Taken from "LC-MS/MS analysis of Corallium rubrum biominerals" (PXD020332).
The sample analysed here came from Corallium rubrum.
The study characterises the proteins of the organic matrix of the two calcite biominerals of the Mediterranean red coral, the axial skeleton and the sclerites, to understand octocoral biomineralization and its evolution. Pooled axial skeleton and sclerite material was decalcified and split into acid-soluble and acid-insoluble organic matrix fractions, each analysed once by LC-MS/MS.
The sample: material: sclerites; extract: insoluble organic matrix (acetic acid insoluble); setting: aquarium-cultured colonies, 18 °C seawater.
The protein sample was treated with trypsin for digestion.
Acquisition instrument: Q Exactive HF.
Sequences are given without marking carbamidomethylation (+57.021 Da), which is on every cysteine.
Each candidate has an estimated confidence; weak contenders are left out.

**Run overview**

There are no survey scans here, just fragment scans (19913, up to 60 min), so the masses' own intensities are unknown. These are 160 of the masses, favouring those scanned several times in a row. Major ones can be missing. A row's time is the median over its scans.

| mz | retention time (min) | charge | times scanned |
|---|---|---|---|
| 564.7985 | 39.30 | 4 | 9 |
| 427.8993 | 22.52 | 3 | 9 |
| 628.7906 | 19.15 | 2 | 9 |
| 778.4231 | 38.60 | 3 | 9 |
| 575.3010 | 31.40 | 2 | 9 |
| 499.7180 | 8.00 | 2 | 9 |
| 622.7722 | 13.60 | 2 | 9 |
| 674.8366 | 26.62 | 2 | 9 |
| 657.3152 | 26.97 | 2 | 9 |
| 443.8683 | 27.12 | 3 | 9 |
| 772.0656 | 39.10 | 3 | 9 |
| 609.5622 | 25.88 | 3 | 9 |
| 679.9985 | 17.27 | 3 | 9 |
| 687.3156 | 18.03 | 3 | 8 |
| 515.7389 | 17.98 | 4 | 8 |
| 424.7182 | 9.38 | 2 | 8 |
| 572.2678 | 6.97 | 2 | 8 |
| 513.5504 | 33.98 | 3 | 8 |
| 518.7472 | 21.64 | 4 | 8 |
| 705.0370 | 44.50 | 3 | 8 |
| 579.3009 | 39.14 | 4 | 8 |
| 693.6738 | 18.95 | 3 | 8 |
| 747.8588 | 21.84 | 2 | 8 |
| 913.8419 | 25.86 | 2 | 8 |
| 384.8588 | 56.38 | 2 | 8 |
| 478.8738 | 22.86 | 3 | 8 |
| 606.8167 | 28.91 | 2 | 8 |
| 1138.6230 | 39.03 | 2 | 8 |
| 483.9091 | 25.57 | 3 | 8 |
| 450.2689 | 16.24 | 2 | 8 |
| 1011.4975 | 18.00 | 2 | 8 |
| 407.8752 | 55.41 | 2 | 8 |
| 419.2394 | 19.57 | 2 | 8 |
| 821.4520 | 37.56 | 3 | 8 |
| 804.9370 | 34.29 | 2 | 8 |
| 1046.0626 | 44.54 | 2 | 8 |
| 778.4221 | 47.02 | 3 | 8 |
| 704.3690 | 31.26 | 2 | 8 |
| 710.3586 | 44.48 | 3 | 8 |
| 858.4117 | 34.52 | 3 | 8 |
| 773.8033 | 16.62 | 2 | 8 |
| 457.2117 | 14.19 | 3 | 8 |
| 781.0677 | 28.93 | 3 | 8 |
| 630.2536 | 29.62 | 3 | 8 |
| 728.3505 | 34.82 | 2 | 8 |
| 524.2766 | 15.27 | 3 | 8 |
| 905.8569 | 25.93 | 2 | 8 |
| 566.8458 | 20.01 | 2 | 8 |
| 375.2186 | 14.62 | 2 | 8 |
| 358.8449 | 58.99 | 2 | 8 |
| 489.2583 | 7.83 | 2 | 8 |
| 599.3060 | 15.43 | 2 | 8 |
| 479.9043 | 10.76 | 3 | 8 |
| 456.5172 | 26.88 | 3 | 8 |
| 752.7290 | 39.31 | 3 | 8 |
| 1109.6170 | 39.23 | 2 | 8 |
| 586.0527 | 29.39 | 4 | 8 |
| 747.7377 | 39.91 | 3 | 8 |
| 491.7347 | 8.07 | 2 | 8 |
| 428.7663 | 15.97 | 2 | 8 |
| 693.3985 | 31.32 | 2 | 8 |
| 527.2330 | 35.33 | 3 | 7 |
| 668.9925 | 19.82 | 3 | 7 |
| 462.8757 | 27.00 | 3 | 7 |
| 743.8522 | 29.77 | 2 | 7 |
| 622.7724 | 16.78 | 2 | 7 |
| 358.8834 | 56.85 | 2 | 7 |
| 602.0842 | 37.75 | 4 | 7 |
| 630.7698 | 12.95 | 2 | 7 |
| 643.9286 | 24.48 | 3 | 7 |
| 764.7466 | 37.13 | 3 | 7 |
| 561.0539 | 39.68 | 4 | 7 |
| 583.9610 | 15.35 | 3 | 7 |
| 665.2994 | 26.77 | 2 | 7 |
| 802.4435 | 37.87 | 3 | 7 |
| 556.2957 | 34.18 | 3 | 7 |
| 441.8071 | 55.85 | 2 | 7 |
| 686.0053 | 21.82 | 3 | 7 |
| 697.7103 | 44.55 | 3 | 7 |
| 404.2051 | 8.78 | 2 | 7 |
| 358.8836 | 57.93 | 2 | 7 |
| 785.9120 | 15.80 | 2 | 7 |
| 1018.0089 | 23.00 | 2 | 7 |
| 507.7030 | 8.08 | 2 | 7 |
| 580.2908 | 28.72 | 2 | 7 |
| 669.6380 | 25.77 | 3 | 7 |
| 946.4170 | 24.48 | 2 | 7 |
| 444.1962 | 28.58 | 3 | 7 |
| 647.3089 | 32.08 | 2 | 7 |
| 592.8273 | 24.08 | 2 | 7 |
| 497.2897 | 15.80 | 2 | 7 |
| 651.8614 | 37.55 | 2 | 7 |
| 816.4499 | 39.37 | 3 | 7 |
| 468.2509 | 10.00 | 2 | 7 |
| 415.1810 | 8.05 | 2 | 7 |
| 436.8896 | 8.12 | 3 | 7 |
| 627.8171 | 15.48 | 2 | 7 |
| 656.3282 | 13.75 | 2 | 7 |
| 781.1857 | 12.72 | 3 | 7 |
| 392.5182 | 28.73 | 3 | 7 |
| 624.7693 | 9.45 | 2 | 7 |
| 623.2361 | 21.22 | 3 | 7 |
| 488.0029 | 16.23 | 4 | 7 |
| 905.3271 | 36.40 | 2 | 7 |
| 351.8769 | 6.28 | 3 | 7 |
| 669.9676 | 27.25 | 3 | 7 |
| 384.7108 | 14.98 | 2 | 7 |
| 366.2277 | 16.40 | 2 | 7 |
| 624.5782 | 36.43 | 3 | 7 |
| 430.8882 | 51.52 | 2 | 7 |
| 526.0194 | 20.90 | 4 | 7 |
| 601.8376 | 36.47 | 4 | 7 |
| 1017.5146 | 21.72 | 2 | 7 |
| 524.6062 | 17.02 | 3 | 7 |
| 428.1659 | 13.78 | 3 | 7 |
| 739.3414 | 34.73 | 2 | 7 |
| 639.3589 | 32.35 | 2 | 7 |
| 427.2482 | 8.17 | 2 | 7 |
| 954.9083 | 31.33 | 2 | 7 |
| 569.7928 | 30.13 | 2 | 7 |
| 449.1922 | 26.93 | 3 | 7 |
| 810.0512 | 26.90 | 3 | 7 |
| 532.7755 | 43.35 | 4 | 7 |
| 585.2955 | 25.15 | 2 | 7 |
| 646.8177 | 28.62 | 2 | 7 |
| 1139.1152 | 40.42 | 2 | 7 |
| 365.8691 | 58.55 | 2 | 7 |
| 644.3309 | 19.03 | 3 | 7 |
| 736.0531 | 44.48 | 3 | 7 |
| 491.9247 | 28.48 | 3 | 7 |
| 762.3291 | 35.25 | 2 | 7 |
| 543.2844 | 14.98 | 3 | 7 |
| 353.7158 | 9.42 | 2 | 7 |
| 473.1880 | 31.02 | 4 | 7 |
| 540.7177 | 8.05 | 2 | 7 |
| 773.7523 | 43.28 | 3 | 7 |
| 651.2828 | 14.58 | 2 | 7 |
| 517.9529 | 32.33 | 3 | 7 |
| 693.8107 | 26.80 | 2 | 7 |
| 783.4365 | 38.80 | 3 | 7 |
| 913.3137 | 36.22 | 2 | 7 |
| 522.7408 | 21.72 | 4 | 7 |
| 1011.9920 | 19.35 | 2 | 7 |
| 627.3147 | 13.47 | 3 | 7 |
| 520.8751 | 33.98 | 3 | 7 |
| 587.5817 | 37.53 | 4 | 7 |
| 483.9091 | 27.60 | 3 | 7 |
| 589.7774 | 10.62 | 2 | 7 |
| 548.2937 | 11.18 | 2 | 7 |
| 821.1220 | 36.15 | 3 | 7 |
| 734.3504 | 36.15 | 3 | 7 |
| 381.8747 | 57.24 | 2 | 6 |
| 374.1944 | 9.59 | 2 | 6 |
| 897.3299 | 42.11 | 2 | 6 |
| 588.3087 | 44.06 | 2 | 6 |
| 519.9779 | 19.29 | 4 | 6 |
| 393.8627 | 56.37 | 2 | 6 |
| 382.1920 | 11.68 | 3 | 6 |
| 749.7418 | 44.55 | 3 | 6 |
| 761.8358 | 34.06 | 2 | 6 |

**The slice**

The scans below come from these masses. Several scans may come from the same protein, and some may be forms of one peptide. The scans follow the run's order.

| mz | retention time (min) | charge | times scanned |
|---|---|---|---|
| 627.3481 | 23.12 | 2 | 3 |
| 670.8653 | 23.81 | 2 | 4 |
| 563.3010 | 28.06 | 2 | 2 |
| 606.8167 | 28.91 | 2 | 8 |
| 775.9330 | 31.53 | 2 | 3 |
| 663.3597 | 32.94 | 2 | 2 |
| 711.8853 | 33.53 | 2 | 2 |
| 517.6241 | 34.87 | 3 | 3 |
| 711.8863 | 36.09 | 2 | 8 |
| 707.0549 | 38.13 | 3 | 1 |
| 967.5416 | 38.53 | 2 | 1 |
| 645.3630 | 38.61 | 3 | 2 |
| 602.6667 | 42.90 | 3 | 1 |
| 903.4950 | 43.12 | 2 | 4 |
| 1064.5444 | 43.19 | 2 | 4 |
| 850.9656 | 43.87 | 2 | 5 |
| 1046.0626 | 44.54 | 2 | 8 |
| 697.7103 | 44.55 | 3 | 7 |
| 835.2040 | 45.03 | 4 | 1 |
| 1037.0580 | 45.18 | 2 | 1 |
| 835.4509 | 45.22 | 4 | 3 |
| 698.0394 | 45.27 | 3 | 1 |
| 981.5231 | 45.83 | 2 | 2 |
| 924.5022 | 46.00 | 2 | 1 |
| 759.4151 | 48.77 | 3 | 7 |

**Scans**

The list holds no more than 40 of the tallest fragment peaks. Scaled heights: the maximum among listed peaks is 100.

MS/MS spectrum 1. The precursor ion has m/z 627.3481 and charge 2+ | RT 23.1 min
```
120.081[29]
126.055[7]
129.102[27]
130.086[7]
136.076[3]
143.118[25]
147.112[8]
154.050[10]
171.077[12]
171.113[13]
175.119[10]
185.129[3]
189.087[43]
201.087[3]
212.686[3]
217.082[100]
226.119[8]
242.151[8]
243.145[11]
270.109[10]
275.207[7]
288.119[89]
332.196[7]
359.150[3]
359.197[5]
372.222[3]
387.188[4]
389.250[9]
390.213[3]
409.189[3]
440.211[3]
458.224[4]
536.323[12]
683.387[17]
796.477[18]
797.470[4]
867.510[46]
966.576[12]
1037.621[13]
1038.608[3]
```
Peak assignments: 147.112 y1 +K, 275.207 y2 +K, 389.250 y3 +N, 536.323 y4 +F, 683.387 y5 +F, 796.477 y6 +L, 867.510 y7 +A, 966.576 y8 +V, 1037.621 y9 +A, 217.082 b2 +SE, 288.119 b3 +A, 387.188 b4 +V, 458.224 b5 +A, 129.102 y1-H2O, 130.086 y1-NH3, 372.222 y3-NH3, 270.109 b3-H2O, 440.211 b5-H2O, 189.087 a2, 143.118 int AV-CO, 171.113 int AV, 185.129 int AL, 201.087 int EA, 242.151 int AVA, 243.145 int NK, 332.196 int ALF, 390.213 int FNK, 409.189 int FFN, 120.081 Imm-F
Interpretation: SEAVALFFNKK
Match confidence: 99%
Source protein: Scleritin (I1VRM5, Corallium rubrum)

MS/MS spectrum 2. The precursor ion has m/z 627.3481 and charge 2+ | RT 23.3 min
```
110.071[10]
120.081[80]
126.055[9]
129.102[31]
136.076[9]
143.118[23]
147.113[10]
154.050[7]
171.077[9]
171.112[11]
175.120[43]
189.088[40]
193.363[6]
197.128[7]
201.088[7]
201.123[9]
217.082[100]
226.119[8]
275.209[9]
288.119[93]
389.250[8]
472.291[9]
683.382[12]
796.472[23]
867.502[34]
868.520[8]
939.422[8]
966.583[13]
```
Same precursor as scan 1 and at about the same time. The peaks in common include scan 1's b3, y1, y2, y3, y5, y6, y7 and y8.
Peak assignments: 147.113 y1 +K, 275.209 y2 +K, 389.250 y3 +N, 683.382 y5 +FF, 796.472 y6 +L, 867.502 y7 +A, 966.583 y8 +V, 217.082 b2 +SE, 288.119 b3 +A, 129.102 y1-H2O, 189.088 a2, 143.118 int AV-CO, 171.112 int AV, 201.088 int EA, 120.081 Imm-F
Interpretation: SEAVALFFNKK
Match confidence: 99%
Source protein: Scleritin (I1VRM5, Corallium rubrum)

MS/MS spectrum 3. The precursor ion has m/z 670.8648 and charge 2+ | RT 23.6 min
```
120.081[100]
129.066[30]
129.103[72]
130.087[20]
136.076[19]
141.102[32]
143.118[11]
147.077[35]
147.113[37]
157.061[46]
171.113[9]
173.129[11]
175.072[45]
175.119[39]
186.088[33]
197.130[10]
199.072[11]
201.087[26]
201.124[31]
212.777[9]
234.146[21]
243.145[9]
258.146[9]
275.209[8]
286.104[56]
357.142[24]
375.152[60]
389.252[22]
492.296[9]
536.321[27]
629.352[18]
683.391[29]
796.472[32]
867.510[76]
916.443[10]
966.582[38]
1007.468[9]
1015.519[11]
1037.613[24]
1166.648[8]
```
Compared with scan 1, the neutral mass is about 87.03 Da heavier. The peaks in common include scan 1's y2, y3, y4, y5, y6, y7, y8 and y9. Shifted by that mass: that scan's b3 to 375.152 (b4 here).
Peak assignments: 147.113 y1 +K, 275.209 y2 +K, 389.252 y3 +N, 536.321 y4 +F, 683.391 y5 +F, 796.472 y6 +L, 867.510 y7 +A, 966.582 y8 +V, 1037.613 y9 +A, 1166.648 y10 +E, 175.072 b2 +SS, 375.152 b4 +EA, 129.103 y1-H2O, 130.087 y1-NH3, 157.061 b2-H2O, 286.104 b3-H2O, 357.142 b4-H2O, 147.077 a2, 143.118 int AV-CO, 171.113 int AV, 201.087 int EA, 243.145 int NK, 120.081 Imm-F
Interpretation: SSEAVALFFNKK
Match confidence: 99%
Source protein: Scleritin (I1VRM5, Corallium rubrum)

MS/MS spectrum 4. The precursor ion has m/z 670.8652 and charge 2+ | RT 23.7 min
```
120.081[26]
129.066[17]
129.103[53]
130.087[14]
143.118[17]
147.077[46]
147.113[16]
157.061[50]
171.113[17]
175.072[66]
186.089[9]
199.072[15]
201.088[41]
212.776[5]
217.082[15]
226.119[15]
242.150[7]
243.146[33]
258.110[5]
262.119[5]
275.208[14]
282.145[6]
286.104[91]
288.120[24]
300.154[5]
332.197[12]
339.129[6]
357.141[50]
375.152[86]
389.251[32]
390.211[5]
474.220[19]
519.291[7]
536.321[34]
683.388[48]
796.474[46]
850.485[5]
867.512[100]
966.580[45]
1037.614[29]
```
Same precursor as scan 3 and at about the same time. The peaks in common include that scan's y2, y3, y4, y5, y6, y7, y8 and y9.
Peak assignments: 147.113 y1 +K, 275.208 y2 +K, 389.251 y3 +N, 536.321 y4 +F, 683.388 y5 +F, 796.474 y6 +L, 867.512 y7 +A, 966.580 y8 +V, 1037.614 y9 +A, 175.072 b2 +SS, 375.152 b4 +EA, 474.220 b5 +V, 129.103 y1-H2O, 130.087 y1-NH3, 519.291 y4-NH3, 850.485 y7-NH3, 157.061 b2-H2O, 286.104 b3-H2O, 357.141 b4-H2O, 147.077 a2, 143.118 int AV-CO, 171.113 int AV, 199.072 int SE-H2O, 201.088 int EA, 217.082 int SE, 242.150 int AVA, 243.146 int NK, 262.119 int FN, 282.145 int EAV-H2O, 288.120 int SEA, 300.154 int EAV, 332.197 int ALF, 120.081 Imm-F
Interpretation: SSEAVALFFNKK
Match confidence: 99%
Source protein: Scleritin (I1VRM5, Corallium rubrum)

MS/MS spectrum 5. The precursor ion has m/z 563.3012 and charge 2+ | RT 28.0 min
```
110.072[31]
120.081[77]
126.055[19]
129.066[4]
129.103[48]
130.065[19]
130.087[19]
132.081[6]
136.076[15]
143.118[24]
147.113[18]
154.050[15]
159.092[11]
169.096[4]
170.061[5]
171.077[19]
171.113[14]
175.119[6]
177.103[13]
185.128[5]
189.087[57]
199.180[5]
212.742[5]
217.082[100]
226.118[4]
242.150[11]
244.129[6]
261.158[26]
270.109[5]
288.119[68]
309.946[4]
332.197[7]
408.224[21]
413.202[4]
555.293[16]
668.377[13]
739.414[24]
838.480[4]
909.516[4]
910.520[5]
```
Relative to scan 1, this peptide measures about 128.09 Da lighter. Shared peaks include that scan's b2, b3 and y1. Shifted by that mass: that scan's y3 to 261.158 (y2 here), y4 to 408.224 (y3 here), y5 to 555.293 (y4 here), y6 to 668.377 (y5 here), y7 to 739.414 (y6 here).
Peak assignments: 147.113 y1 +K, 261.158 y2 +N, 408.224 y3 +F, 555.293 y4 +F, 668.377 y5 +L, 739.414 y6 +A, 838.480 y7 +V, 909.516 y8 +A, 217.082 b2 +SE, 288.119 b3 +A, 129.103 y1-H2O, 130.087 y1-NH3, 244.129 y2-NH3, 270.109 b3-H2O, 189.087 a2, 143.118 int AV-CO, 171.113 int AV, 185.128 int AL, 242.150 int AVA, 332.197 int ALF, 120.081 Imm-F, 910.520 y8 13C
Interpretation: SEAVALFFNK
Match confidence: 99%
Source protein: Scleritin (I1VRM5, Corallium rubrum)

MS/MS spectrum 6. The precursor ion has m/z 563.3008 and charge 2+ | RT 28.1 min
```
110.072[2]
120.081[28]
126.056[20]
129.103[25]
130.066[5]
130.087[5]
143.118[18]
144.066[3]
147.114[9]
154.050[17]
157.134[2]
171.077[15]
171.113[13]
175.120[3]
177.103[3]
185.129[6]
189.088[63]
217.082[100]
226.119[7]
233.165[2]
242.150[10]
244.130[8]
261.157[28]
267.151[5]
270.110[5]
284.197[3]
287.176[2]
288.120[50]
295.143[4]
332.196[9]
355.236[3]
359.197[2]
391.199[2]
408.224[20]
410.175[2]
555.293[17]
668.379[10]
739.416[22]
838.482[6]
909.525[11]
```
The same precursor as scan 5 and at about the same time. Recurring here: that scan's y1, y2, y3, y4, y5, y6, y7 and y8.
Peak assignments: 147.114 y1 +K, 261.157 y2 +N, 408.224 y3 +F, 555.293 y4 +F, 668.379 y5 +L, 739.416 y6 +A, 838.482 y7 +V, 909.525 y8 +A, 217.082 b2 +SE, 288.120 b3 +A, 129.103 y1-H2O, 130.087 y1-NH3, 244.130 y2-NH3, 391.199 y3-NH3, 270.110 b3-H2O, 189.088 a2, 143.118 int AV-CO, 157.134 int AL-CO, 171.113 int AV, 185.129 int AL, 242.150 int AVA, 267.151 int FF-CO, 284.197 int VAL, 295.143 int FF, 332.196 int ALF, 355.236 int AVAL, 120.081 Imm-F
Interpretation: SEAVALFFNK
Match confidence: 99%
Source protein: Scleritin (I1VRM5, Corallium rubrum)

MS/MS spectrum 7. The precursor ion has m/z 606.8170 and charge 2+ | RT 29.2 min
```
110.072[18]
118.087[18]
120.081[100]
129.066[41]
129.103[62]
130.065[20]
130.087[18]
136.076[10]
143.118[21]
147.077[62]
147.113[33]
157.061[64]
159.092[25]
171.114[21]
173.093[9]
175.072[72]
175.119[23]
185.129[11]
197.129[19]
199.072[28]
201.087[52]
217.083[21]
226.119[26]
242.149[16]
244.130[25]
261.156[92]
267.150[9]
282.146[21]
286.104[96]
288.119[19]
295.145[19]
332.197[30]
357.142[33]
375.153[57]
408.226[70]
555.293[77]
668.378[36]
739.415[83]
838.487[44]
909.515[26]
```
Compared with scan 5, the neutral mass is about 87.03 Da heavier. Shared peaks include scan 5's y1, y2, y3, y4, y5, y6, y7 and y8. Shifted by that mass: that scan's b3 to 375.153 (b4 here).
Peak assignments: 147.113 y1 +K, 261.156 y2 +N, 408.226 y3 +F, 555.293 y4 +F, 668.378 y5 +L, 739.415 y6 +A, 838.487 y7 +V, 909.515 y8 +A, 175.072 b2 +SS, 375.153 b4 +EA, 129.103 y1-H2O, 130.087 y1-NH3, 244.130 y2-NH3, 157.061 b2-H2O, 286.104 b3-H2O, 357.142 b4-H2O, 147.077 a2, 143.118 int AV-CO, 171.114 int AV, 173.093 int EA-CO, 185.129 int AL, 199.072 int SE-H2O, 201.087 int EA, 217.083 int SE, 242.149 int AVA, 267.150 int FF-CO, 288.119 int SEA, 295.145 int FF, 332.197 int ALF, 120.081 Imm-F
Interpretation: SSEAVALFFNK
Match confidence: 99%
Source protein: Scleritin (I1VRM5, Corallium rubrum)

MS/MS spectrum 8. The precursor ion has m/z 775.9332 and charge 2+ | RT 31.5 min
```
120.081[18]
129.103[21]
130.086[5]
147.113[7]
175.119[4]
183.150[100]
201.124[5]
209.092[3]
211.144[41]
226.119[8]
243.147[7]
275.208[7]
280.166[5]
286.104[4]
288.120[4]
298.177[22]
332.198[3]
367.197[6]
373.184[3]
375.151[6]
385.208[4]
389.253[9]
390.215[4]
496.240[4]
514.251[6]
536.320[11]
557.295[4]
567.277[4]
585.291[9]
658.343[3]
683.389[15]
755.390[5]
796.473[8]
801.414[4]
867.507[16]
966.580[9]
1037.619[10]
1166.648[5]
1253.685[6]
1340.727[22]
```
Against scan 4, this peptide measures about 210.14 Da heavier. Shared peaks include scan 4's y2, y3, y4, y5, y6, y7, y8 and y9. Moved by the same mass: that scan's b2 to 385.208 (b4 here), b4 to 585.291 (b6 here).
Peak assignments: 147.113 y1 +K, 275.208 y2 +K, 389.253 y3 +N, 536.320 y4 +F, 683.389 y5 +F, 796.473 y6 +L, 867.507 y7 +A, 966.580 y8 +V, 1037.619 y9 +A, 1166.648 y10 +E, 1253.685 y11 +S, 1340.727 y12 +S, 211.144 b2 +PL, 298.177 b3 +S, 385.208 b4 +S, 514.251 b5 +E, 585.291 b6 +A, 755.390 b8 +VA, 129.103 y1-H2O, 130.086 y1-NH3, 280.166 b3-H2O, 367.197 b4-H2O, 496.240 b5-H2O, 567.277 b6-H2O, 183.150 a2, 557.295 a6, 201.124 int LS, 243.147 int NK, 288.120 int SEA, 332.198 int ALF, 375.151 int SSEA, 390.215 int FNK, 120.081 Imm-F
Interpretation: PLSSEAVALFFNKK
Match confidence: 99%
Source protein: Scleritin (I1VRM5, Corallium rubrum)

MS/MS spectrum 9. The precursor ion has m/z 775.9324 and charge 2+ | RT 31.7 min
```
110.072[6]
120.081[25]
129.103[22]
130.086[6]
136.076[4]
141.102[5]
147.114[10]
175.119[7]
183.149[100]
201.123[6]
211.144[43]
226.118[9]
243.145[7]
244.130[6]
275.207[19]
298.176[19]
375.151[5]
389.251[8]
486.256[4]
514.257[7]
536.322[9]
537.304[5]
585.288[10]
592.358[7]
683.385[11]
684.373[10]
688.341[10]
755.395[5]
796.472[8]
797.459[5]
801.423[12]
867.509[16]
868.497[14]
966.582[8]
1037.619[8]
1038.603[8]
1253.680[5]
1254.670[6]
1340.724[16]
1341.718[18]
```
The same precursor as scan 8 and at about the same time. Recurring here: that scan's y4, y5, y6, y7, y8, y9, y11 and y12.
Peak assignments: 147.114 y1 +K, 275.207 y2 +K, 389.251 y3 +N, 536.322 y4 +F, 683.385 y5 +F, 796.472 y6 +L, 867.509 y7 +A, 966.582 y8 +V, 1037.619 y9 +A, 1253.680 y11 +SE, 1340.724 y12 +S, 211.144 b2 +PL, 298.176 b3 +S, 514.257 b5 +SE, 585.288 b6 +A, 755.395 b8 +VA, 129.103 y1-H2O, 130.086 y1-NH3, 183.149 a2, 486.256 a5, 201.123 int LS, 243.145 int NK, 375.151 int SSEA, 120.081 Imm-F, 1341.718 y12 13C
Interpretation: PLSSEAVALFFNKK
Match confidence: 99%
Source protein: Scleritin (I1VRM5, Corallium rubrum)

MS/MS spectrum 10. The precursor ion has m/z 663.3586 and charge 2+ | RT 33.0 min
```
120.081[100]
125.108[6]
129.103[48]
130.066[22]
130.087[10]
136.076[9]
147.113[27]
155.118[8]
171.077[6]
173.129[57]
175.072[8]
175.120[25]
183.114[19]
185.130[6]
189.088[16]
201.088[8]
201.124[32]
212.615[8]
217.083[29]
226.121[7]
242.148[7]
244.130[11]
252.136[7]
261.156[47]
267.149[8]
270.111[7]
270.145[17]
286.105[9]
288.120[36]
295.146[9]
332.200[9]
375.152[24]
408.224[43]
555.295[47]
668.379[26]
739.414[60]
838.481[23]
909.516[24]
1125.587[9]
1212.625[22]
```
Relative to scan 7, this peptide measures about 113.08 Da heavier. The peaks in common include scan 7's y1, y2, y3, y4, y5, y6, y7 and y8.
Peak assignments: 147.113 y1 +K, 261.156 y2 +N, 408.224 y3 +F, 555.295 y4 +F, 668.379 y5 +L, 739.414 y6 +A, 838.481 y7 +V, 909.516 y8 +A, 1125.587 y10 +SE, 1212.625 y11 +S, 201.124 b2 +LS, 129.103 y1-H2O, 130.087 y1-NH3, 244.130 y2-NH3, 183.114 b2-H2O, 270.145 b3-H2O, 173.129 a2, 175.072 int SS, 185.130 int AL, 189.088 int SE-CO, 201.088 int EA, 217.083 int SE, 242.148 int AVA, 267.149 int FF-CO, 270.111 int SEA-H2O, 288.120 int SEA, 295.146 int FF, 332.200 int ALF, 375.152 int SSEA, 120.081 Imm-F
Interpretation: LSSEAVALFFNK
Match confidence: 99%
Source protein: Scleritin (I1VRM5, Corallium rubrum)

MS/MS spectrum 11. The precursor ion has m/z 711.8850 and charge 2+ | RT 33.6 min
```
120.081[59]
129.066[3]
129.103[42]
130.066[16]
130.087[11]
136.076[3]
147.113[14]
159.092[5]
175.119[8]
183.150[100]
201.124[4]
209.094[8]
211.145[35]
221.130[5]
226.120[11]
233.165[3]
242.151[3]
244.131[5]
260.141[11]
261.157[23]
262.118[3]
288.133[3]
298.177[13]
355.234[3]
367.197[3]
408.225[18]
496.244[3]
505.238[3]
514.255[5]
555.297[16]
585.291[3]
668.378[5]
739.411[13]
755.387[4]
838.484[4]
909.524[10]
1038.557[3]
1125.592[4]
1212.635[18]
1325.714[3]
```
Against scan 10, this peptide measures about 97.05 Da heavier. Recurring here: that scan's y3, y4, y5, y6, y7, y8, y10 and y11. Shifted by that mass: that scan's b2 to 298.177 (b3 here).
Peak assignments: 147.113 y1 +K, 261.157 y2 +N, 408.225 y3 +F, 555.297 y4 +F, 668.378 y5 +L, 739.411 y6 +A, 838.484 y7 +V, 909.524 y8 +A, 1038.557 y9 +E, 1125.592 y10 +S, 1212.635 y11 +S, 1325.714 y12 +L, 211.145 b2 +PL, 298.177 b3 +S, 514.255 b5 +SE, 585.291 b6 +A, 755.387 b8 +VA, 129.103 y1-H2O, 130.087 y1-NH3, 244.131 y2-NH3, 367.197 b4-H2O, 496.244 b5-H2O, 183.150 a2, 201.124 int LS, 242.151 int AVA, 262.118 int FN, 355.234 int AVAL, 120.081 Imm-F
Interpretation: PLSSEAVALFFNK
Match confidence: 99%
Source protein: Scleritin (I1VRM5, Corallium rubrum)

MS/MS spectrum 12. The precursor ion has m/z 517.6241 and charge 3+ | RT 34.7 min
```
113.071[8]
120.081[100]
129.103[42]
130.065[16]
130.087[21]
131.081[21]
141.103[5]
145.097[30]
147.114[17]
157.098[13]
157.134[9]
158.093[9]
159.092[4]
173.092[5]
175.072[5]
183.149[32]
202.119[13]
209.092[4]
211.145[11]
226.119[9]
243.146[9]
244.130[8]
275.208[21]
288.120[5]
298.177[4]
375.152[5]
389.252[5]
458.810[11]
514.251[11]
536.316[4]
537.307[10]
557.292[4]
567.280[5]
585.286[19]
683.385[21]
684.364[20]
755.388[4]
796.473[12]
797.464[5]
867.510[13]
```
Same neutral mass as scan 9, in a different charge state, but 3 min later. Shared peaks include that scan's b8, y1, y2, y3, y4, y5, y6 and y7.
Peak assignments: 147.114 y1 +K, 275.208 y2 +K, 389.252 y3 +N, 536.316 y4 +F, 683.385 y5 +F, 796.473 y6 +L, 867.510 y7 +A, 211.145 b2 +PL, 298.177 b3 +S, 514.251 b5 +SE, 585.286 b6 +A, 684.364 b7 +V, 755.388 b8 +A, 129.103 y1-H2O, 130.087 y1-NH3, 567.280 b6-H2O, 183.149 a2, 557.292 a6, 175.072 int SS, 243.146 int NK, 288.120 int SEA, 375.152 int SSEA, 120.081 Imm-F
Interpretation: PLSSEAVALFFNKK
Match confidence: 99%
Source protein: Scleritin (I1VRM5, Corallium rubrum)

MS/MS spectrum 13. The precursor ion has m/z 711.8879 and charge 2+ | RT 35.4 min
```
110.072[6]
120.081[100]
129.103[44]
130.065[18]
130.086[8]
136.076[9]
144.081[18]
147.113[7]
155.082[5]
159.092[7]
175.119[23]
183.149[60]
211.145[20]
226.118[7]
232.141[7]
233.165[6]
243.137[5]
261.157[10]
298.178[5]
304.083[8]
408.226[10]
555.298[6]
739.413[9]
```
The same precursor as scan 11, but 2 min later. Shared peaks include that scan's b2, b3, y1, y2, y3, y4 and y6.
Peak assignments: 147.113 y1 +K, 261.157 y2 +N, 408.226 y3 +F, 555.298 y4 +F, 739.413 y6 +AL, 211.145 b2 +PL, 298.178 b3 +S, 129.103 y1-H2O, 130.086 y1-NH3, 183.149 a2, 120.081 Imm-F
Interpretation: PLSSEAVALFFNK
Match confidence: 99%
Source protein: Scleritin (I1VRM5, Corallium rubrum)

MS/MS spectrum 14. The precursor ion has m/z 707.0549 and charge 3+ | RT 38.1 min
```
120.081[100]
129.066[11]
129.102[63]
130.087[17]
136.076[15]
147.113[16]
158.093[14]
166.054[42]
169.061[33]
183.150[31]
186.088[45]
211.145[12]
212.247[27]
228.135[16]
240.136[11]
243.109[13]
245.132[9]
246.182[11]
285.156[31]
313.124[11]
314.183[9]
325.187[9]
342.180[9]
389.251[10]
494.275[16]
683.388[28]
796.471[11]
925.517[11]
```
Relative to scan 8, this peptide measures about 568.29 Da heavier. Recurring here: scan 8's y1, y3, y5 and y6.
Peak assignments: 147.113 y1 +K, 389.251 y3 +NK, 683.388 y5 +FF, 796.471 y6 +L, 186.088 b2 +GQ, 243.109 b3 +G, 342.180 b4 +V, 129.102 y1-H2O, 130.087 y1-NH3, 169.061 b2-NH3, 158.093 a2, 314.183 a4, 183.150 int PL-CO, 211.145 int PL, 228.135 int IN, 285.156 int QGV, 325.187 int INP, 120.081 Imm-F
Interpretation: GQGVINPLSSEAVALFFNKK
Match confidence: 90%
Source protein: Scleritin (I1VRM5, Corallium rubrum)

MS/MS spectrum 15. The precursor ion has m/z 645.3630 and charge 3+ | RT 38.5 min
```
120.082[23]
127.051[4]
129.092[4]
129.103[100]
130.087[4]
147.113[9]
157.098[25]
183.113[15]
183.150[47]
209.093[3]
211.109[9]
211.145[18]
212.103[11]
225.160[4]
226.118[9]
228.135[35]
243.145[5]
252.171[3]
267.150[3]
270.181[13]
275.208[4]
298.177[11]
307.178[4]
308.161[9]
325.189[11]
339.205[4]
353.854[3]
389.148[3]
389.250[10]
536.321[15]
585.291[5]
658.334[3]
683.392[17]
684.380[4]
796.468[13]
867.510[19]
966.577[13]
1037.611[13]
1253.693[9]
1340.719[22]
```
Compared with scan 14, the neutral mass is about 185.08 Da lighter. Shared peaks include scan 14's y1, y3, y5 and y6.
Peak assignments: 147.113 y1 +K, 275.208 y2 +K, 389.250 y3 +N, 536.321 y4 +F, 683.392 y5 +F, 796.468 y6 +L, 867.510 y7 +A, 966.577 y8 +V, 1037.611 y9 +A, 1253.693 y11 +SE, 1340.719 y12 +S, 157.098 b2 +GV, 270.181 b3 +I, 130.087 y1-NH3, 252.171 b3-H2O, 129.103 a2, 183.150 int PL-CO, 211.145 int PL, 212.103 int NP, 228.135 int IN, 243.145 int NK, 298.177 int PLS, 325.189 int INP, 585.291 int PLSSEA, 120.082 Imm-F
Interpretation: GVINPLSSEAVALFFNKK
Match confidence: 99%
Source protein: Scleritin (I1VRM5, Corallium rubrum)

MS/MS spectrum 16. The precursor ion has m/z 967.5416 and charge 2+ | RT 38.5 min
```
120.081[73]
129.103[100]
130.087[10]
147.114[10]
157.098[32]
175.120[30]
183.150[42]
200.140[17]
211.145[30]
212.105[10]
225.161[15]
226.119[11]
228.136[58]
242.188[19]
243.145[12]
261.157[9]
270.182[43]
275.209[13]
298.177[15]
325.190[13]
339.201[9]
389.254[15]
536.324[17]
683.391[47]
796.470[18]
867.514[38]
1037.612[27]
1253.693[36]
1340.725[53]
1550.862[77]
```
The same neutral mass as scan 15, in a different charge state and at about the same time. The peaks in common include that scan's y3, y4, y5, y6, y7, y9, y11 and y12.
Peak assignments: 147.114 y1 +K, 275.209 y2 +K, 389.254 y3 +N, 536.324 y4 +F, 683.391 y5 +F, 796.470 y6 +L, 867.514 y7 +A, 1037.612 y9 +AV, 1253.693 y11 +SE, 1340.725 y12 +S, 1550.862 y14 +PL, 157.098 b2 +GV, 270.182 b3 +I, 130.087 y1-NH3, 129.103 a2, 242.188 a3, 183.150 int PL-CO, 200.140 int IN-CO, 211.145 int PL, 212.105 int NP, 228.136 int IN, 243.145 int NK, 298.177 int PLS, 325.190 int INP, 120.081 Imm-F
Interpretation: GVINPLSSEAVALFFNKK
Match confidence: 99%
Source protein: Scleritin (I1VRM5, Corallium rubrum)

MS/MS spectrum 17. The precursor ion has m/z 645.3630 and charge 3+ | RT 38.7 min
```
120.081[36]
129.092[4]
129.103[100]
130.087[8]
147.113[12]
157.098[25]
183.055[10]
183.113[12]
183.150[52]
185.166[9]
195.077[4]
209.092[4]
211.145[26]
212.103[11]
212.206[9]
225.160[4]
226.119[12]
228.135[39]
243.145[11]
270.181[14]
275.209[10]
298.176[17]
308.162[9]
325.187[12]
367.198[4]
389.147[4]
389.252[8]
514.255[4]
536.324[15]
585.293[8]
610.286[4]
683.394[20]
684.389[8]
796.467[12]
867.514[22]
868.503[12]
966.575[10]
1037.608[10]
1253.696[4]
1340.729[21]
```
The same precursor as scan 15 and at about the same time. The peaks in common include that scan's y4, y5, y6, y7, y8, y9, y11 and y12.
Peak assignments: 147.113 y1 +K, 275.209 y2 +K, 389.252 y3 +N, 536.324 y4 +F, 683.394 y5 +F, 796.467 y6 +L, 867.514 y7 +A, 966.575 y8 +V, 1037.608 y9 +A, 1253.696 y11 +SE, 1340.729 y12 +S, 157.098 b2 +GV, 270.181 b3 +I, 130.087 y1-NH3, 367.198 b4-NH3, 129.103 a2, 183.150 int PL-CO, 211.145 int PL, 212.103 int NP, 228.135 int IN, 243.145 int NK, 298.176 int PLS, 325.187 int INP, 514.255 int PLSSE, 585.293 int PLSSEA, 120.081 Imm-F
Interpretation: GVINPLSSEAVALFFNKK
Match confidence: 99%
Source protein: Scleritin (I1VRM5, Corallium rubrum)

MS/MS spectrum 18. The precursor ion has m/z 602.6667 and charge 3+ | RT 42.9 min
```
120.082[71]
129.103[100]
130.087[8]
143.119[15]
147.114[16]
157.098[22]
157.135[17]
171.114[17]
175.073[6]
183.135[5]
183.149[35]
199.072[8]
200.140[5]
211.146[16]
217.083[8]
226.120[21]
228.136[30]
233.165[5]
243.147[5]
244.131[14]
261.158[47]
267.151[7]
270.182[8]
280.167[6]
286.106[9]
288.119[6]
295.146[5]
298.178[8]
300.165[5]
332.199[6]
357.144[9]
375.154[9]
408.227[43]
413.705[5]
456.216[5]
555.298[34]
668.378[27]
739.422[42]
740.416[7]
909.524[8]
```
Compared with scan 15, this peptide measures about 128.09 Da lighter. Recurring here: scan 15's b2, b3 and y1. Shifted by that mass: scan 15's y3 to 261.158 (y2 here), y4 to 408.227 (y3 here), y5 to 555.298 (y4 here), y6 to 668.378 (y5 here), y7 to 739.422 (y6 here).
Peak assignments: 147.114 y1 +K, 261.158 y2 +N, 408.227 y3 +F, 555.298 y4 +F, 668.378 y5 +L, 739.422 y6 +A, 909.524 y8 +AV, 157.098 b2 +GV, 270.182 b3 +I, 130.087 y1-NH3, 243.147 y2-H2O, 244.131 y2-NH3, 129.103 a2, 143.119 int AV-CO, 171.114 int AV, 175.073 int SS, 183.149 int PL-CO, 199.072 int SE-H2O, 200.140 int IN-CO, 211.146 int PL, 217.083 int SE, 228.136 int IN, 267.151 int FF-CO, 280.167 int PLS-H2O, 288.119 int SEA, 295.146 int FF, 298.178 int PLS, 332.199 int ALF, 375.154 int SSEA, 120.082 Imm-F
Interpretation: GVINPLSSEAVALFFNK
Match confidence: 99%
Source protein: Scleritin (I1VRM5, Corallium rubrum)

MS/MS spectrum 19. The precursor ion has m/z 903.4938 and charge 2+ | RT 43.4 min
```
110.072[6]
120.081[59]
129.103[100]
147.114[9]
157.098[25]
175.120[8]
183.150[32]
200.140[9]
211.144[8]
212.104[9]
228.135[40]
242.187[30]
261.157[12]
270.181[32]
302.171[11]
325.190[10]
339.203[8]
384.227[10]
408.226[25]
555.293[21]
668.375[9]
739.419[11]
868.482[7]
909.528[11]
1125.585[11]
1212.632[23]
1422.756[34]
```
The same neutral mass as scan 18, at another charge. The peaks in common include scan 18's b3, y1, y2, y3, y4, y5, y6 and y8.
Peak assignments: 147.114 y1 +K, 261.157 y2 +N, 408.226 y3 +F, 555.293 y4 +F, 668.375 y5 +L, 739.419 y6 +A, 909.528 y8 +AV, 1125.585 y10 +SE, 1212.632 y11 +S, 1422.756 y13 +PL, 157.098 b2 +GV, 270.181 b3 +I, 384.227 b4 +N, 129.103 a2, 242.187 a3, 183.150 int PL-CO, 200.140 int IN-CO, 211.144 int PL, 212.104 int NP, 228.135 int IN, 325.190 int INP, 120.081 Imm-F
Interpretation: GVINPLSSEAVALFFNK
Match confidence: 99%
Source protein: Scleritin (I1VRM5, Corallium rubrum)

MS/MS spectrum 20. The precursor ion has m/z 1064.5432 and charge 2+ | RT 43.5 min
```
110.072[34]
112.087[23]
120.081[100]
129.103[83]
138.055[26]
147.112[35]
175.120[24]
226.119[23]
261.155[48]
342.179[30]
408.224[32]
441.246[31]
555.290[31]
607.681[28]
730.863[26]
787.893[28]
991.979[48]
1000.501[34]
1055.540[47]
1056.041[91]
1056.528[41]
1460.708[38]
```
Peak assignments: 147.112 y1 +K, 261.155 y2 +N, 408.224 y3 +F, 555.290 y4 +F, 730.863 y13²⁺, 787.893 y14²⁺ +N, 342.179 b4, 441.246 b5 +V, 1460.708 b15, 129.103 a2, 1055.540 parent-H2O²⁺, 1056.041 parent-NH3²⁺, 120.081 Imm-F
Interpretation: VGQGVINPLSSEAVALFFNK with a calcium ion in place of two protons (+37.947 Da) (unlocalised)
Match confidence: 40%
Could also be: something unlisted, 60%
Source protein: Scleritin (I1VRM5, Corallium rubrum), if the peptide is right

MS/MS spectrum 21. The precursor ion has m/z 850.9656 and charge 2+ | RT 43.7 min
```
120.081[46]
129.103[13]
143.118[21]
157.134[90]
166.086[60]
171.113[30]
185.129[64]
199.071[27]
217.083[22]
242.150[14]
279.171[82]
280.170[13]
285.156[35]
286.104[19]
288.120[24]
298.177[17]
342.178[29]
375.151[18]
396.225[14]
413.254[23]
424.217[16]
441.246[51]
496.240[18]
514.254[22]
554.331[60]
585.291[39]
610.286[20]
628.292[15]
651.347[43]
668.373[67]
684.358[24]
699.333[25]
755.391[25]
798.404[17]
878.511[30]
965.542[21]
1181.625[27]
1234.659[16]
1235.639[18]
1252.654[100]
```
Peak assignments: 166.086 y1 +F, 279.171 y2 +L, 285.156 b3 +VGQ, 342.178 b4 +G, 441.246 b5 +V, 554.331 b6 +I, 668.373 b7 +N, 878.511 b9 +PL, 965.542 b10 +S, 1181.625 b12 +SE, 1252.654 b13 +A, 424.217 b5-NH3, 651.347 b7-NH3, 1235.639 b13-NH3, 129.103 a2, 413.254 a5, 143.118 int AV-CO, 157.134 int AL-CO, 171.113 int AV, 185.129 int AL, 199.071 int SE-H2O, 217.083 int SE, 242.150 int AVA, 288.120 int SEA, 298.177 int PLS, 375.151 int SSEA, 514.254 int PLSSE, 585.291 int PLSSEA, 120.081 Imm-F
Interpretation: VGQGVINPLSSEAVALF
Match confidence: 99%
Source protein: Scleritin (I1VRM5, Corallium rubrum)

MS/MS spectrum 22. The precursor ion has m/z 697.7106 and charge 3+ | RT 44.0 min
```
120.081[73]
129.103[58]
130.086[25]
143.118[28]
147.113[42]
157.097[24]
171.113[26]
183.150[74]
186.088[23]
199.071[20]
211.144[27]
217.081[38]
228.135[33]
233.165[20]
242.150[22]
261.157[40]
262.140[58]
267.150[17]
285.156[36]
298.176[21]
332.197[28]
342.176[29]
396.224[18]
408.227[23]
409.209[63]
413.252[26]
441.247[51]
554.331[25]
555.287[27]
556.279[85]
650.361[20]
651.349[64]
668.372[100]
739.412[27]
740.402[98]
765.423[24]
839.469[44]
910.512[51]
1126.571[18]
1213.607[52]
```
Against scan 21, this peptide measures about 390.19 Da heavier. Recurring here: that scan's b3, b4, b5, b6 and b7. Shifted by that mass: that scan's y1 to 556.279 (y4 here).
Peak assignments: 147.113 y1 +K, 262.140 y2 +N(deam), 409.209 y3 +F, 556.279 y4 +F, 740.402 y6 +AL, 839.469 y7 +V, 910.512 y8 +A, 1126.571 y10 +SE, 1213.607 y11 +S, 157.097 b2 +VG, 285.156 b3 +Q, 342.176 b4 +G, 441.247 b5 +V, 554.331 b6 +I, 668.372 b7 +N, 765.423 b8 +P, 130.086 y1-NH3, 555.287 y10-NH3²⁺, 267.150 b3-H2O, 650.361 b7-H2O, 651.349 b7-NH3, 129.103 a2, 413.252 a5, 143.118 int AV-CO, 171.113 int AV, 183.150 int PL-CO, 186.088 int GQ, 199.071 int SE-H2O, 211.144 int PL, 217.081 int SE, 228.135 int IN, 242.150 int AVA, 298.176 int PLS, 332.197 int ALF, 408.227 int LFF, 120.081 Imm-F
Interpretation: VGQGVINPLSSEAVALFFN(deam)K
Match confidence: 98%
Source protein: Scleritin (I1VRM5, Corallium rubrum)

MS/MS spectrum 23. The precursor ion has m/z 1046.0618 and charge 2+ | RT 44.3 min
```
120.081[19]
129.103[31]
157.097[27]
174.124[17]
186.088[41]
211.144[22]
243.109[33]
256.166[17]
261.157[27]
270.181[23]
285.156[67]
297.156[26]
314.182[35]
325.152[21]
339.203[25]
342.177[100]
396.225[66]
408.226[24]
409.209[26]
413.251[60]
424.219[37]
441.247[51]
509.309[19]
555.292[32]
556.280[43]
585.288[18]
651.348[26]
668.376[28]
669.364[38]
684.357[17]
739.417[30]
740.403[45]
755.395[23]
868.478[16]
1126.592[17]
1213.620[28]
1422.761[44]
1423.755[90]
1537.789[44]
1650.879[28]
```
Peak assignments: 409.209 y3 +FN(deam)K, 556.280 y4 +F, 669.364 y5 +L, 740.403 y6 +A, 1126.592 y10, 1213.620 y11 +S, 1423.755 y13 +PL, 1537.789 y14 +N, 1650.879 y15 +I, 157.097 b2 +VG, 285.156 b3 +Q, 342.177 b4 +G, 441.247 b5 +V, 668.376 b7 +IN, 1422.761 b15, 325.152 b4-NH3, 424.219 b5-NH3, 651.348 b7-NH3, 129.103 a2, 314.182 a4, 413.251 a5, 186.088 int GQ, 211.144 int PL, 243.109 int GQG, 270.181 int GVI, 585.288 int PLSSEA, 120.081 Imm-F
Interpretation: VGQGVINPLSSEAVALFFN(deam)K
Match confidence: 45%
Could also be: something unlisted, 55%
Source protein: Scleritin (I1VRM5, Corallium rubrum), if the peptide is right

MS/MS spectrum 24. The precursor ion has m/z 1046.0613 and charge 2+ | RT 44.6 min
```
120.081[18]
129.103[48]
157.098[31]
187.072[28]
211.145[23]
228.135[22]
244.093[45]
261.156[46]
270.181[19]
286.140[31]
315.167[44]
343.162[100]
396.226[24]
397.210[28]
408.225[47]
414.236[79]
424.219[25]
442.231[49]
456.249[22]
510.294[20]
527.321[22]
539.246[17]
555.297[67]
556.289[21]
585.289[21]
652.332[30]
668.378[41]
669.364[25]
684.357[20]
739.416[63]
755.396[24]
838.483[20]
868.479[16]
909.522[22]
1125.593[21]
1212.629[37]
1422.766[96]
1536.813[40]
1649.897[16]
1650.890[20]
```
Against scan 18, this peptide measures about 285.13 Da heavier. The peaks in common include that scan's y2, y3, y4, y5, y6 and y8. Shifted by that mass: that scan's b2 to 442.231 (b5 here).
Peak assignments: 261.156 y2 +NK, 408.225 y3 +F, 555.297 y4 +F, 668.378 y5 +L, 739.416 y6 +A, 838.483 y7 +V, 909.522 y8 +A, 1125.593 y10 +SE, 1212.629 y11 +S, 1422.766 y13 +PL, 1649.897 y15 +IN, 157.098 b2 +VG, 286.140 b3 +Q(deam), 343.162 b4 +G, 442.231 b5 +V, 669.364 b7 +IN, 424.219 b5-H2O, 652.332 b7-NH3, 129.103 a2, 315.167 a4, 414.236 a5, 187.072 int GQ(deam), 211.145 int PL, 228.135 int IN, 244.093 int GQ(deam)G, 270.181 int GVI, 585.289 int PLSSEA, 120.081 Imm-F, 1650.890 y15 13C
Interpretation: VGQ(deam)GVINPLSSEAVALFFNK
Match confidence: 98%
Source protein: Scleritin (I1VRM5, Corallium rubrum)

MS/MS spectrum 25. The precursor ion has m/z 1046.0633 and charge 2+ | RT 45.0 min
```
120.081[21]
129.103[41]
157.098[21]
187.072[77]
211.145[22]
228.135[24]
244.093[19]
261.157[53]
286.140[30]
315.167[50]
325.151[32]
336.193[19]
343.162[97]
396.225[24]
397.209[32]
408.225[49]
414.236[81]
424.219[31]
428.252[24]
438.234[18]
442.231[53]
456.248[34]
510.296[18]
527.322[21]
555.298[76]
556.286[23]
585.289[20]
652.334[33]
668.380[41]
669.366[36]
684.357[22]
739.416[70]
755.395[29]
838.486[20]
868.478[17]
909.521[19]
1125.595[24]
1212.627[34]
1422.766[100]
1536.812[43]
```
The same precursor as scan 24 and at about the same time. Shared peaks include that scan's y4, y5, y6, y7, y8, y10, y11 and y13.
Peak assignments: 261.157 y2 +NK, 408.225 y3 +F, 555.298 y4 +F, 668.380 y5 +L, 739.416 y6 +A, 838.486 y7 +V, 909.521 y8 +A, 1125.595 y10 +SE, 1212.627 y11 +S, 1422.766 y13 +PL, 157.098 b2 +VG, 286.140 b3 +Q(deam), 343.162 b4 +G, 442.231 b5 +V, 325.151 b4-H2O, 424.219 b5-H2O, 652.334 b7-NH3, 129.103 a2, 315.167 a4, 414.236 a5, 187.072 int GQ(deam), 211.145 int PL, 228.135 int IN, 244.093 int GQ(deam)G, 585.289 int PLSSEA, 120.081 Imm-F
Interpretation: VGQ(deam)GVINPLSSEAVALFFNK
Match confidence: 98%
Source protein: Scleritin (I1VRM5, Corallium rubrum)

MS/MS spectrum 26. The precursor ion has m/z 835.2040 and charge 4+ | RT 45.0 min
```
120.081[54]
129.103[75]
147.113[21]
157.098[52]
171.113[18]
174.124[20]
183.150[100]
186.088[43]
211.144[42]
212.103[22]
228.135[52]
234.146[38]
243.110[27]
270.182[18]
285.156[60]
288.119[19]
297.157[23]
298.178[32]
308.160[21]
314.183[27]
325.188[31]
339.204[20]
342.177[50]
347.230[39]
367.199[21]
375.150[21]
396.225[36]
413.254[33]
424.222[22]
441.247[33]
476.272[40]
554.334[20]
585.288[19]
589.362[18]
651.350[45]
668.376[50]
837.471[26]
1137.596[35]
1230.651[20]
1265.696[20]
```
Relative to scan 22, the neutral mass is about 1246.68 Da heavier. Shared peaks include scan 22's b2, b3, b4, b5, b6, b7 and y1.
Peak assignments: 147.113 y1 +K, 234.146 y2 +S, 347.230 y3 +L, 476.272 y4 +E, 589.362 y5 +I, 837.471 y7 +TF, 1137.596 y9 +WN, 1265.696 y10 +K, 1230.651 y21²⁺, 157.098 b2 +VG, 285.156 b3 +Q, 342.177 b4 +G, 441.247 b5 +V, 554.334 b6 +I, 668.376 b7 +N, 424.222 b5-NH3, 651.350 b7-NH3, 129.103 a2, 314.183 a4, 413.254 a5, 171.113 int AV, 183.150 int PL-CO, 186.088 int GQ, 211.144 int PL, 212.103 int NP, 228.135 int IN, 243.110 int GQG, 270.182 int GVI, 288.119 int SEA, 298.178 int PLS, 325.188 int INP, 375.150 int SSEA, 585.288 int PLSSEA, 120.081 Imm-F
Interpretation: VGQGVINPLSSEAVALFFN(deam)KKWNTFIELSK
Match confidence: 55%
Could also be: VGQGVINPLSSEAVALFFNKKWNTFIELSK isolated at M+1, 25%; something unlisted, 20%
The 1 Da shift has two readings: isotope or deamidation.
Source protein: Scleritin (I1VRM5, Corallium rubrum)

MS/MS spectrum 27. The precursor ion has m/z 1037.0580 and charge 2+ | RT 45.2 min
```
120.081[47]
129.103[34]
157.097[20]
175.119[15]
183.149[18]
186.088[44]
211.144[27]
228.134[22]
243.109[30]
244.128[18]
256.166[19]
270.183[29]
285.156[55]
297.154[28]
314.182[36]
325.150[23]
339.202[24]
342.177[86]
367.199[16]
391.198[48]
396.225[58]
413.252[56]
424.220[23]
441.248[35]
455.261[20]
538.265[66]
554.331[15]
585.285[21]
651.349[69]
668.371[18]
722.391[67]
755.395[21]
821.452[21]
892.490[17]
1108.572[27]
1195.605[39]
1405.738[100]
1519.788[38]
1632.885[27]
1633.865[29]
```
Compared with scan 22, the neutral mass is about 18.01 Da lighter. Recurring here: scan 22's b2, b3, b4, b5, b6 and b7. Moved by the same mass: scan 22's y2 to 244.128, y3 to 391.198, y4 to 538.265, y6 to 722.391, y7 to 821.452.
Peak assignments: 244.128 y2 +N(-nh3)K, 391.198 y3 +F, 538.265 y4 +F, 651.349 y5 +L, 722.391 y6 +A, 821.452 y7 +V, 892.490 y8 +A, 1108.572 y10 +SE, 1195.605 y11 +S, 1405.738 y13 +PL, 1519.788 y14 +N, 1632.885 y15 +I, 157.097 b2 +VG, 285.156 b3 +Q, 342.177 b4 +G, 441.248 b5 +V, 554.331 b6 +I, 668.371 b7 +N, 325.150 b4-NH3, 424.220 b5-NH3, 129.103 a2, 314.182 a4, 413.252 a5, 183.149 int PL-CO, 186.088 int GQ, 211.144 int PL, 228.134 int IN, 243.109 int GQG, 270.183 int GVI, 585.285 int PLSSEA, 120.081 Imm-F
Interpretation: VGQGVINPLSSEAVALFFN(-nh3)K
Match confidence: 75%
Could also be: something unlisted, 25%
Source protein: Scleritin (I1VRM5, Corallium rubrum), if the peptide is right

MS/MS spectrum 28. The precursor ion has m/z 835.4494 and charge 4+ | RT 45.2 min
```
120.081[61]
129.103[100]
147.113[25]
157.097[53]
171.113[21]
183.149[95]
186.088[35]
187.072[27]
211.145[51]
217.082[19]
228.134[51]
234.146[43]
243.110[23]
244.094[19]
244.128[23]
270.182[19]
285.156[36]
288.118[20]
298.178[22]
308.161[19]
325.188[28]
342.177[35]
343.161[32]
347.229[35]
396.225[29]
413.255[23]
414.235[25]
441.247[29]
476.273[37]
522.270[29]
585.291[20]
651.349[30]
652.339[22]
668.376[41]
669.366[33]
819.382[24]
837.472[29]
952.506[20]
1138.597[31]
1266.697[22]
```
Peak assignments: 147.113 y1 +K, 234.146 y2 +S, 347.229 y3 +L, 476.273 y4 +E, 837.472 y7 +TFI, 952.506 y8 +N(deam), 1138.597 y9 +W, 157.097 b2 +VG, 285.156 b3 +Q, 342.177 b4 +G, 441.247 b5 +V, 668.376 b7 +IN, 651.349 b7-NH3, 129.103 a2, 171.113 int AV, 183.149 int PL-CO, 186.088 int GQ, 211.145 int PL, 217.082 int SE, 228.134 int IN, 243.110 int GQG, 270.182 int GVI, 288.118 int SEA, 298.178 int PLS, 325.188 int INP, 522.270 int LFFN, 585.291 int PLSSEA, 120.081 Imm-F
Interpretation: VGQGVINPLSSEAVALFFNKKWN(deam)TFIELSK isolated at M+1
Match confidence: 35%
Could also be: VGQGVINPLSSEAVALFFN(deam)KKWN(deam)TFIELSK, 30%; VGQGVIN(deam)PLSSEAVALFFNKKWN(deam)TFIELSK, 15%; something unlisted, 20%
Source protein: Scleritin (I1VRM5, Corallium rubrum), if the peptide is right

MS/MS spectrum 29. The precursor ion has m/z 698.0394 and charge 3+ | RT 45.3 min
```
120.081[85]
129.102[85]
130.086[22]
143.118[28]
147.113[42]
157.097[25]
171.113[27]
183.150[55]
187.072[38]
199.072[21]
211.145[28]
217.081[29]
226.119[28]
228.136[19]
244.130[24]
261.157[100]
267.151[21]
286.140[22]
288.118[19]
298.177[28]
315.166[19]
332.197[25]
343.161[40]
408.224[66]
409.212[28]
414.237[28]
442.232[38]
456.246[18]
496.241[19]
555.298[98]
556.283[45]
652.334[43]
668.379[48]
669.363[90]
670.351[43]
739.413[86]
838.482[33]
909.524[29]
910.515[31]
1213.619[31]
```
Compared with scan 25, the neutral mass is about 0.98 Da heavier. Recurring here: scan 25's b5, y2, y3, y4, y5, y6, y7 and y8.
Peak assignments: 147.113 y1 +K, 261.157 y2 +N, 408.224 y3 +F, 555.298 y4 +F, 668.379 y5 +L, 739.413 y6 +A, 838.482 y7 +V, 909.524 y8 +A, 157.097 b2 +VG, 286.140 b3 +Q(deam), 343.161 b4 +G, 442.232 b5 +V, 670.351 b7 +IN(deam), 130.086 y1-NH3, 244.130 y2-NH3, 652.334 b7-H2O, 129.102 a2, 315.166 a4, 414.237 a5, 143.118 int AV-CO, 171.113 int AV, 183.150 int PL-CO, 187.072 int GQ(deam), 199.072 int SE-H2O, 211.145 int PL, 217.081 int SE, 288.118 int SEA, 298.177 int PLS, 332.197 int ALF, 120.081 Imm-F
Interpretation: VGQ(deam)GVIN(deam)PLSSEAVALFFNK
Match confidence: 65%
Could also be: VGQ(deam)GVINPLSSEAVALFFNK isolated at M+1, 35%
The 1 Da shift has two readings: isotope or deamidation.
Source protein: Scleritin (I1VRM5, Corallium rubrum)

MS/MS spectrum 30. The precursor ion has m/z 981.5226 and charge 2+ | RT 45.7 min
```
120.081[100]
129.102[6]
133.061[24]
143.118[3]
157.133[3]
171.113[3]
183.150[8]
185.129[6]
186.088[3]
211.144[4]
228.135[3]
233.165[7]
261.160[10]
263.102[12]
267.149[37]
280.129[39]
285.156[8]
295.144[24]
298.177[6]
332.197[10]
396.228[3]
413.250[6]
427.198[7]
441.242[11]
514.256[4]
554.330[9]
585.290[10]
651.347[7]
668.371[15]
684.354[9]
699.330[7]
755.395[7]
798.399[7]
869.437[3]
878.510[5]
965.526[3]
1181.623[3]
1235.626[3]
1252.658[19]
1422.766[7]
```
Relative to scan 21, this peptide measures about 261.11 Da heavier. The peaks in common include scan 21's b3, b5, b6, b7, b9, b12 and b13. Shifted by that mass: scan 21's y1 to 427.198 (y3 here).
Peak assignments: 133.061 y1 +N, 280.129 y2 +F, 427.198 y3 +F, 285.156 b3 +VGQ, 441.242 b5 +GV, 554.330 b6 +I, 668.371 b7 +N, 878.510 b9 +PL, 1181.623 b12 +SSE, 1252.658 b13 +A, 1422.766 b15 +VA, 263.102 y2-NH3, 267.149 b3-H2O, 651.347 b7-NH3, 1235.626 b13-NH3, 129.102 a2, 413.250 a5, 143.118 int AV-CO, 157.133 int AL-CO, 171.113 int AV, 183.150 int PL-CO, 185.129 int AL, 186.088 int GQ, 211.144 int PL, 228.135 int IN, 233.165 int LF-CO, 261.160 int LF, 295.144 int FF, 298.177 int PLS, 332.197 int ALF, 585.290 int PLSSEA, 120.081 Imm-F
Interpretation: VGQGVINPLSSEAVALFFN
Match confidence: 99%
Source protein: Scleritin (I1VRM5, Corallium rubrum)

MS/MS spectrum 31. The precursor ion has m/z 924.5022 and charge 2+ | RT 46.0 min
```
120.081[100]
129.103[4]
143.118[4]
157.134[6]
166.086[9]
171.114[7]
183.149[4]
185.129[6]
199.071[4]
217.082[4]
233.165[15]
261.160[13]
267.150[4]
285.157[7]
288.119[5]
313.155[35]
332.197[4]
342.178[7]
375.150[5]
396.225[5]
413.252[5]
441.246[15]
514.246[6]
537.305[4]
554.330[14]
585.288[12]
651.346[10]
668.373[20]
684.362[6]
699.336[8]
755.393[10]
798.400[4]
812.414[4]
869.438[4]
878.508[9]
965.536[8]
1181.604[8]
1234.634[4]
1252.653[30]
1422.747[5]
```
Against scan 30, the neutral mass is about 114.04 Da lighter. The peaks in common include that scan's b3, b5, b6, b7, b9, b13 and b15. Shifted by that mass: scan 30's y2 to 166.086 (y1 here), y3 to 313.155 (y2 here).
Peak assignments: 166.086 y1 +F, 313.155 y2 +F, 285.157 b3 +VGQ, 342.178 b4 +G, 441.246 b5 +V, 554.330 b6 +I, 668.373 b7 +N, 878.508 b9 +PL, 965.536 b10 +S, 1252.653 b13 +SEA, 1422.747 b15 +VA, 537.305 b6-NH3, 651.346 b7-NH3, 1234.634 b13-H2O, 129.103 a2, 413.252 a5, 143.118 int AV-CO, 157.134 int AL-CO, 171.114 int AV, 185.129 int AL, 199.071 int SE-H2O, 217.082 int SE, 233.165 int LF-CO, 261.160 int LF, 288.119 int SEA, 332.197 int ALF, 375.150 int SSEA, 585.288 int PLSSEA, 120.081 Imm-F
Interpretation: VGQGVINPLSSEAVALFF
Match confidence: 99%
Source protein: Scleritin (I1VRM5, Corallium rubrum)

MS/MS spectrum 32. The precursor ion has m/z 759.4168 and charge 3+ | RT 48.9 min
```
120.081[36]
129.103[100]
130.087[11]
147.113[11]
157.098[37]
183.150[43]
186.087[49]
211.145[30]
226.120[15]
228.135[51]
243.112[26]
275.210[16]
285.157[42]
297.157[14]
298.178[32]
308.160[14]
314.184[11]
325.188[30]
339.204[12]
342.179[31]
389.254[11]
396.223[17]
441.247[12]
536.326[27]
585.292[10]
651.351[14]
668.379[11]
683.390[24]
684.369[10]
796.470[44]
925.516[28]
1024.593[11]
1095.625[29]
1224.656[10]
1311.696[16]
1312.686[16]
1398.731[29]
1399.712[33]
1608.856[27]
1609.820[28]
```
Peak assignments: -
Interpretation: no peptide assigned

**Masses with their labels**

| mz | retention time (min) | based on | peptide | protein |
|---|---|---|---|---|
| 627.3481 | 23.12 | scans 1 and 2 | SEAVALFFNKK | Scleritin (I1VRM5) |
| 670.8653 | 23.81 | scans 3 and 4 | SSEAVALFFNKK | Scleritin (I1VRM5) |
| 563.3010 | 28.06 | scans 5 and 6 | SEAVALFFNK | Scleritin (I1VRM5) |
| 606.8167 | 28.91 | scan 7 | SSEAVALFFNK | Scleritin (I1VRM5) |
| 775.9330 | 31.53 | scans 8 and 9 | PLSSEAVALFFNKK | Scleritin (I1VRM5) |
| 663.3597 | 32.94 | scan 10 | LSSEAVALFFNK | Scleritin (I1VRM5) |
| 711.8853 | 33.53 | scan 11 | PLSSEAVALFFNK | Scleritin (I1VRM5) |
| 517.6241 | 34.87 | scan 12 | PLSSEAVALFFNKK | Scleritin (I1VRM5) |
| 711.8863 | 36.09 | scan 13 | PLSSEAVALFFNK | Scleritin (I1VRM5) |
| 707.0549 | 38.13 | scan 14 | GQGVINPLSSEAVALFFNKK | Scleritin (I1VRM5) |
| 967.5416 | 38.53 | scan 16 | GVINPLSSEAVALFFNKK | Scleritin (I1VRM5) |
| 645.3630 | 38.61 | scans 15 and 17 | GVINPLSSEAVALFFNKK | Scleritin (I1VRM5) |
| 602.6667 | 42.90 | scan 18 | GVINPLSSEAVALFFNK | Scleritin (I1VRM5) |
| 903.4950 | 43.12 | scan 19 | GVINPLSSEAVALFFNK | Scleritin (I1VRM5) |
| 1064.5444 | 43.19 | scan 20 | VGQGVINPLSSEAVALFFNK with a calcium ion in place of two protons (+37.947 Da); the site is not settled (only a guess) | Scleritin (I1VRM5), if the peptide is right |
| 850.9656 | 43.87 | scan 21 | VGQGVINPLSSEAVALF | Scleritin (I1VRM5) |
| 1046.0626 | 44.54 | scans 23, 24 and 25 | VGQ(deam)GVINPLSSEAVALFFNK | Scleritin (I1VRM5) |
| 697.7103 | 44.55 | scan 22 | VGQGVINPLSSEAVALFFN(deam)K | Scleritin (I1VRM5) |
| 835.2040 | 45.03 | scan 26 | VGQGVINPLSSEAVALFFN(deam)KKWNTFIELSK (uncertain) | Scleritin (I1VRM5) |
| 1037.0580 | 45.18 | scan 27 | VGQGVINPLSSEAVALFFN(-nh3)K (uncertain) | Scleritin (I1VRM5), if the peptide is right |
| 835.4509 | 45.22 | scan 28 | VGQGVINPLSSEAVALFFNKKWN(deam)TFIELSK isolated at M+1 (only a guess) | Scleritin (I1VRM5), if the peptide is right |
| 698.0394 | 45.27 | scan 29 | VGQ(deam)GVIN(deam)PLSSEAVALFFNK (uncertain) | Scleritin (I1VRM5) |
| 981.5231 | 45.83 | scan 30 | VGQGVINPLSSEAVALFFN | Scleritin (I1VRM5) |
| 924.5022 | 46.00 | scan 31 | VGQGVINPLSSEAVALFF | Scleritin (I1VRM5) |
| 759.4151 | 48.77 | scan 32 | unlabelled | - |

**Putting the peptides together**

- Scans 1, 2, 3, 4, 5, 6, 7, 8, 9, 10, 11, 12, 13, 14, 15, 16, 17, 18, 19, 21, 22, 24, 25, 26, 29, 30 and 31: 15 peptides of Scleritin (I1VRM5, Corallium rubrum). These scans cover residues 37-66 of its 155 residues. Scans 20, 23, 27 and 28 may belong here too.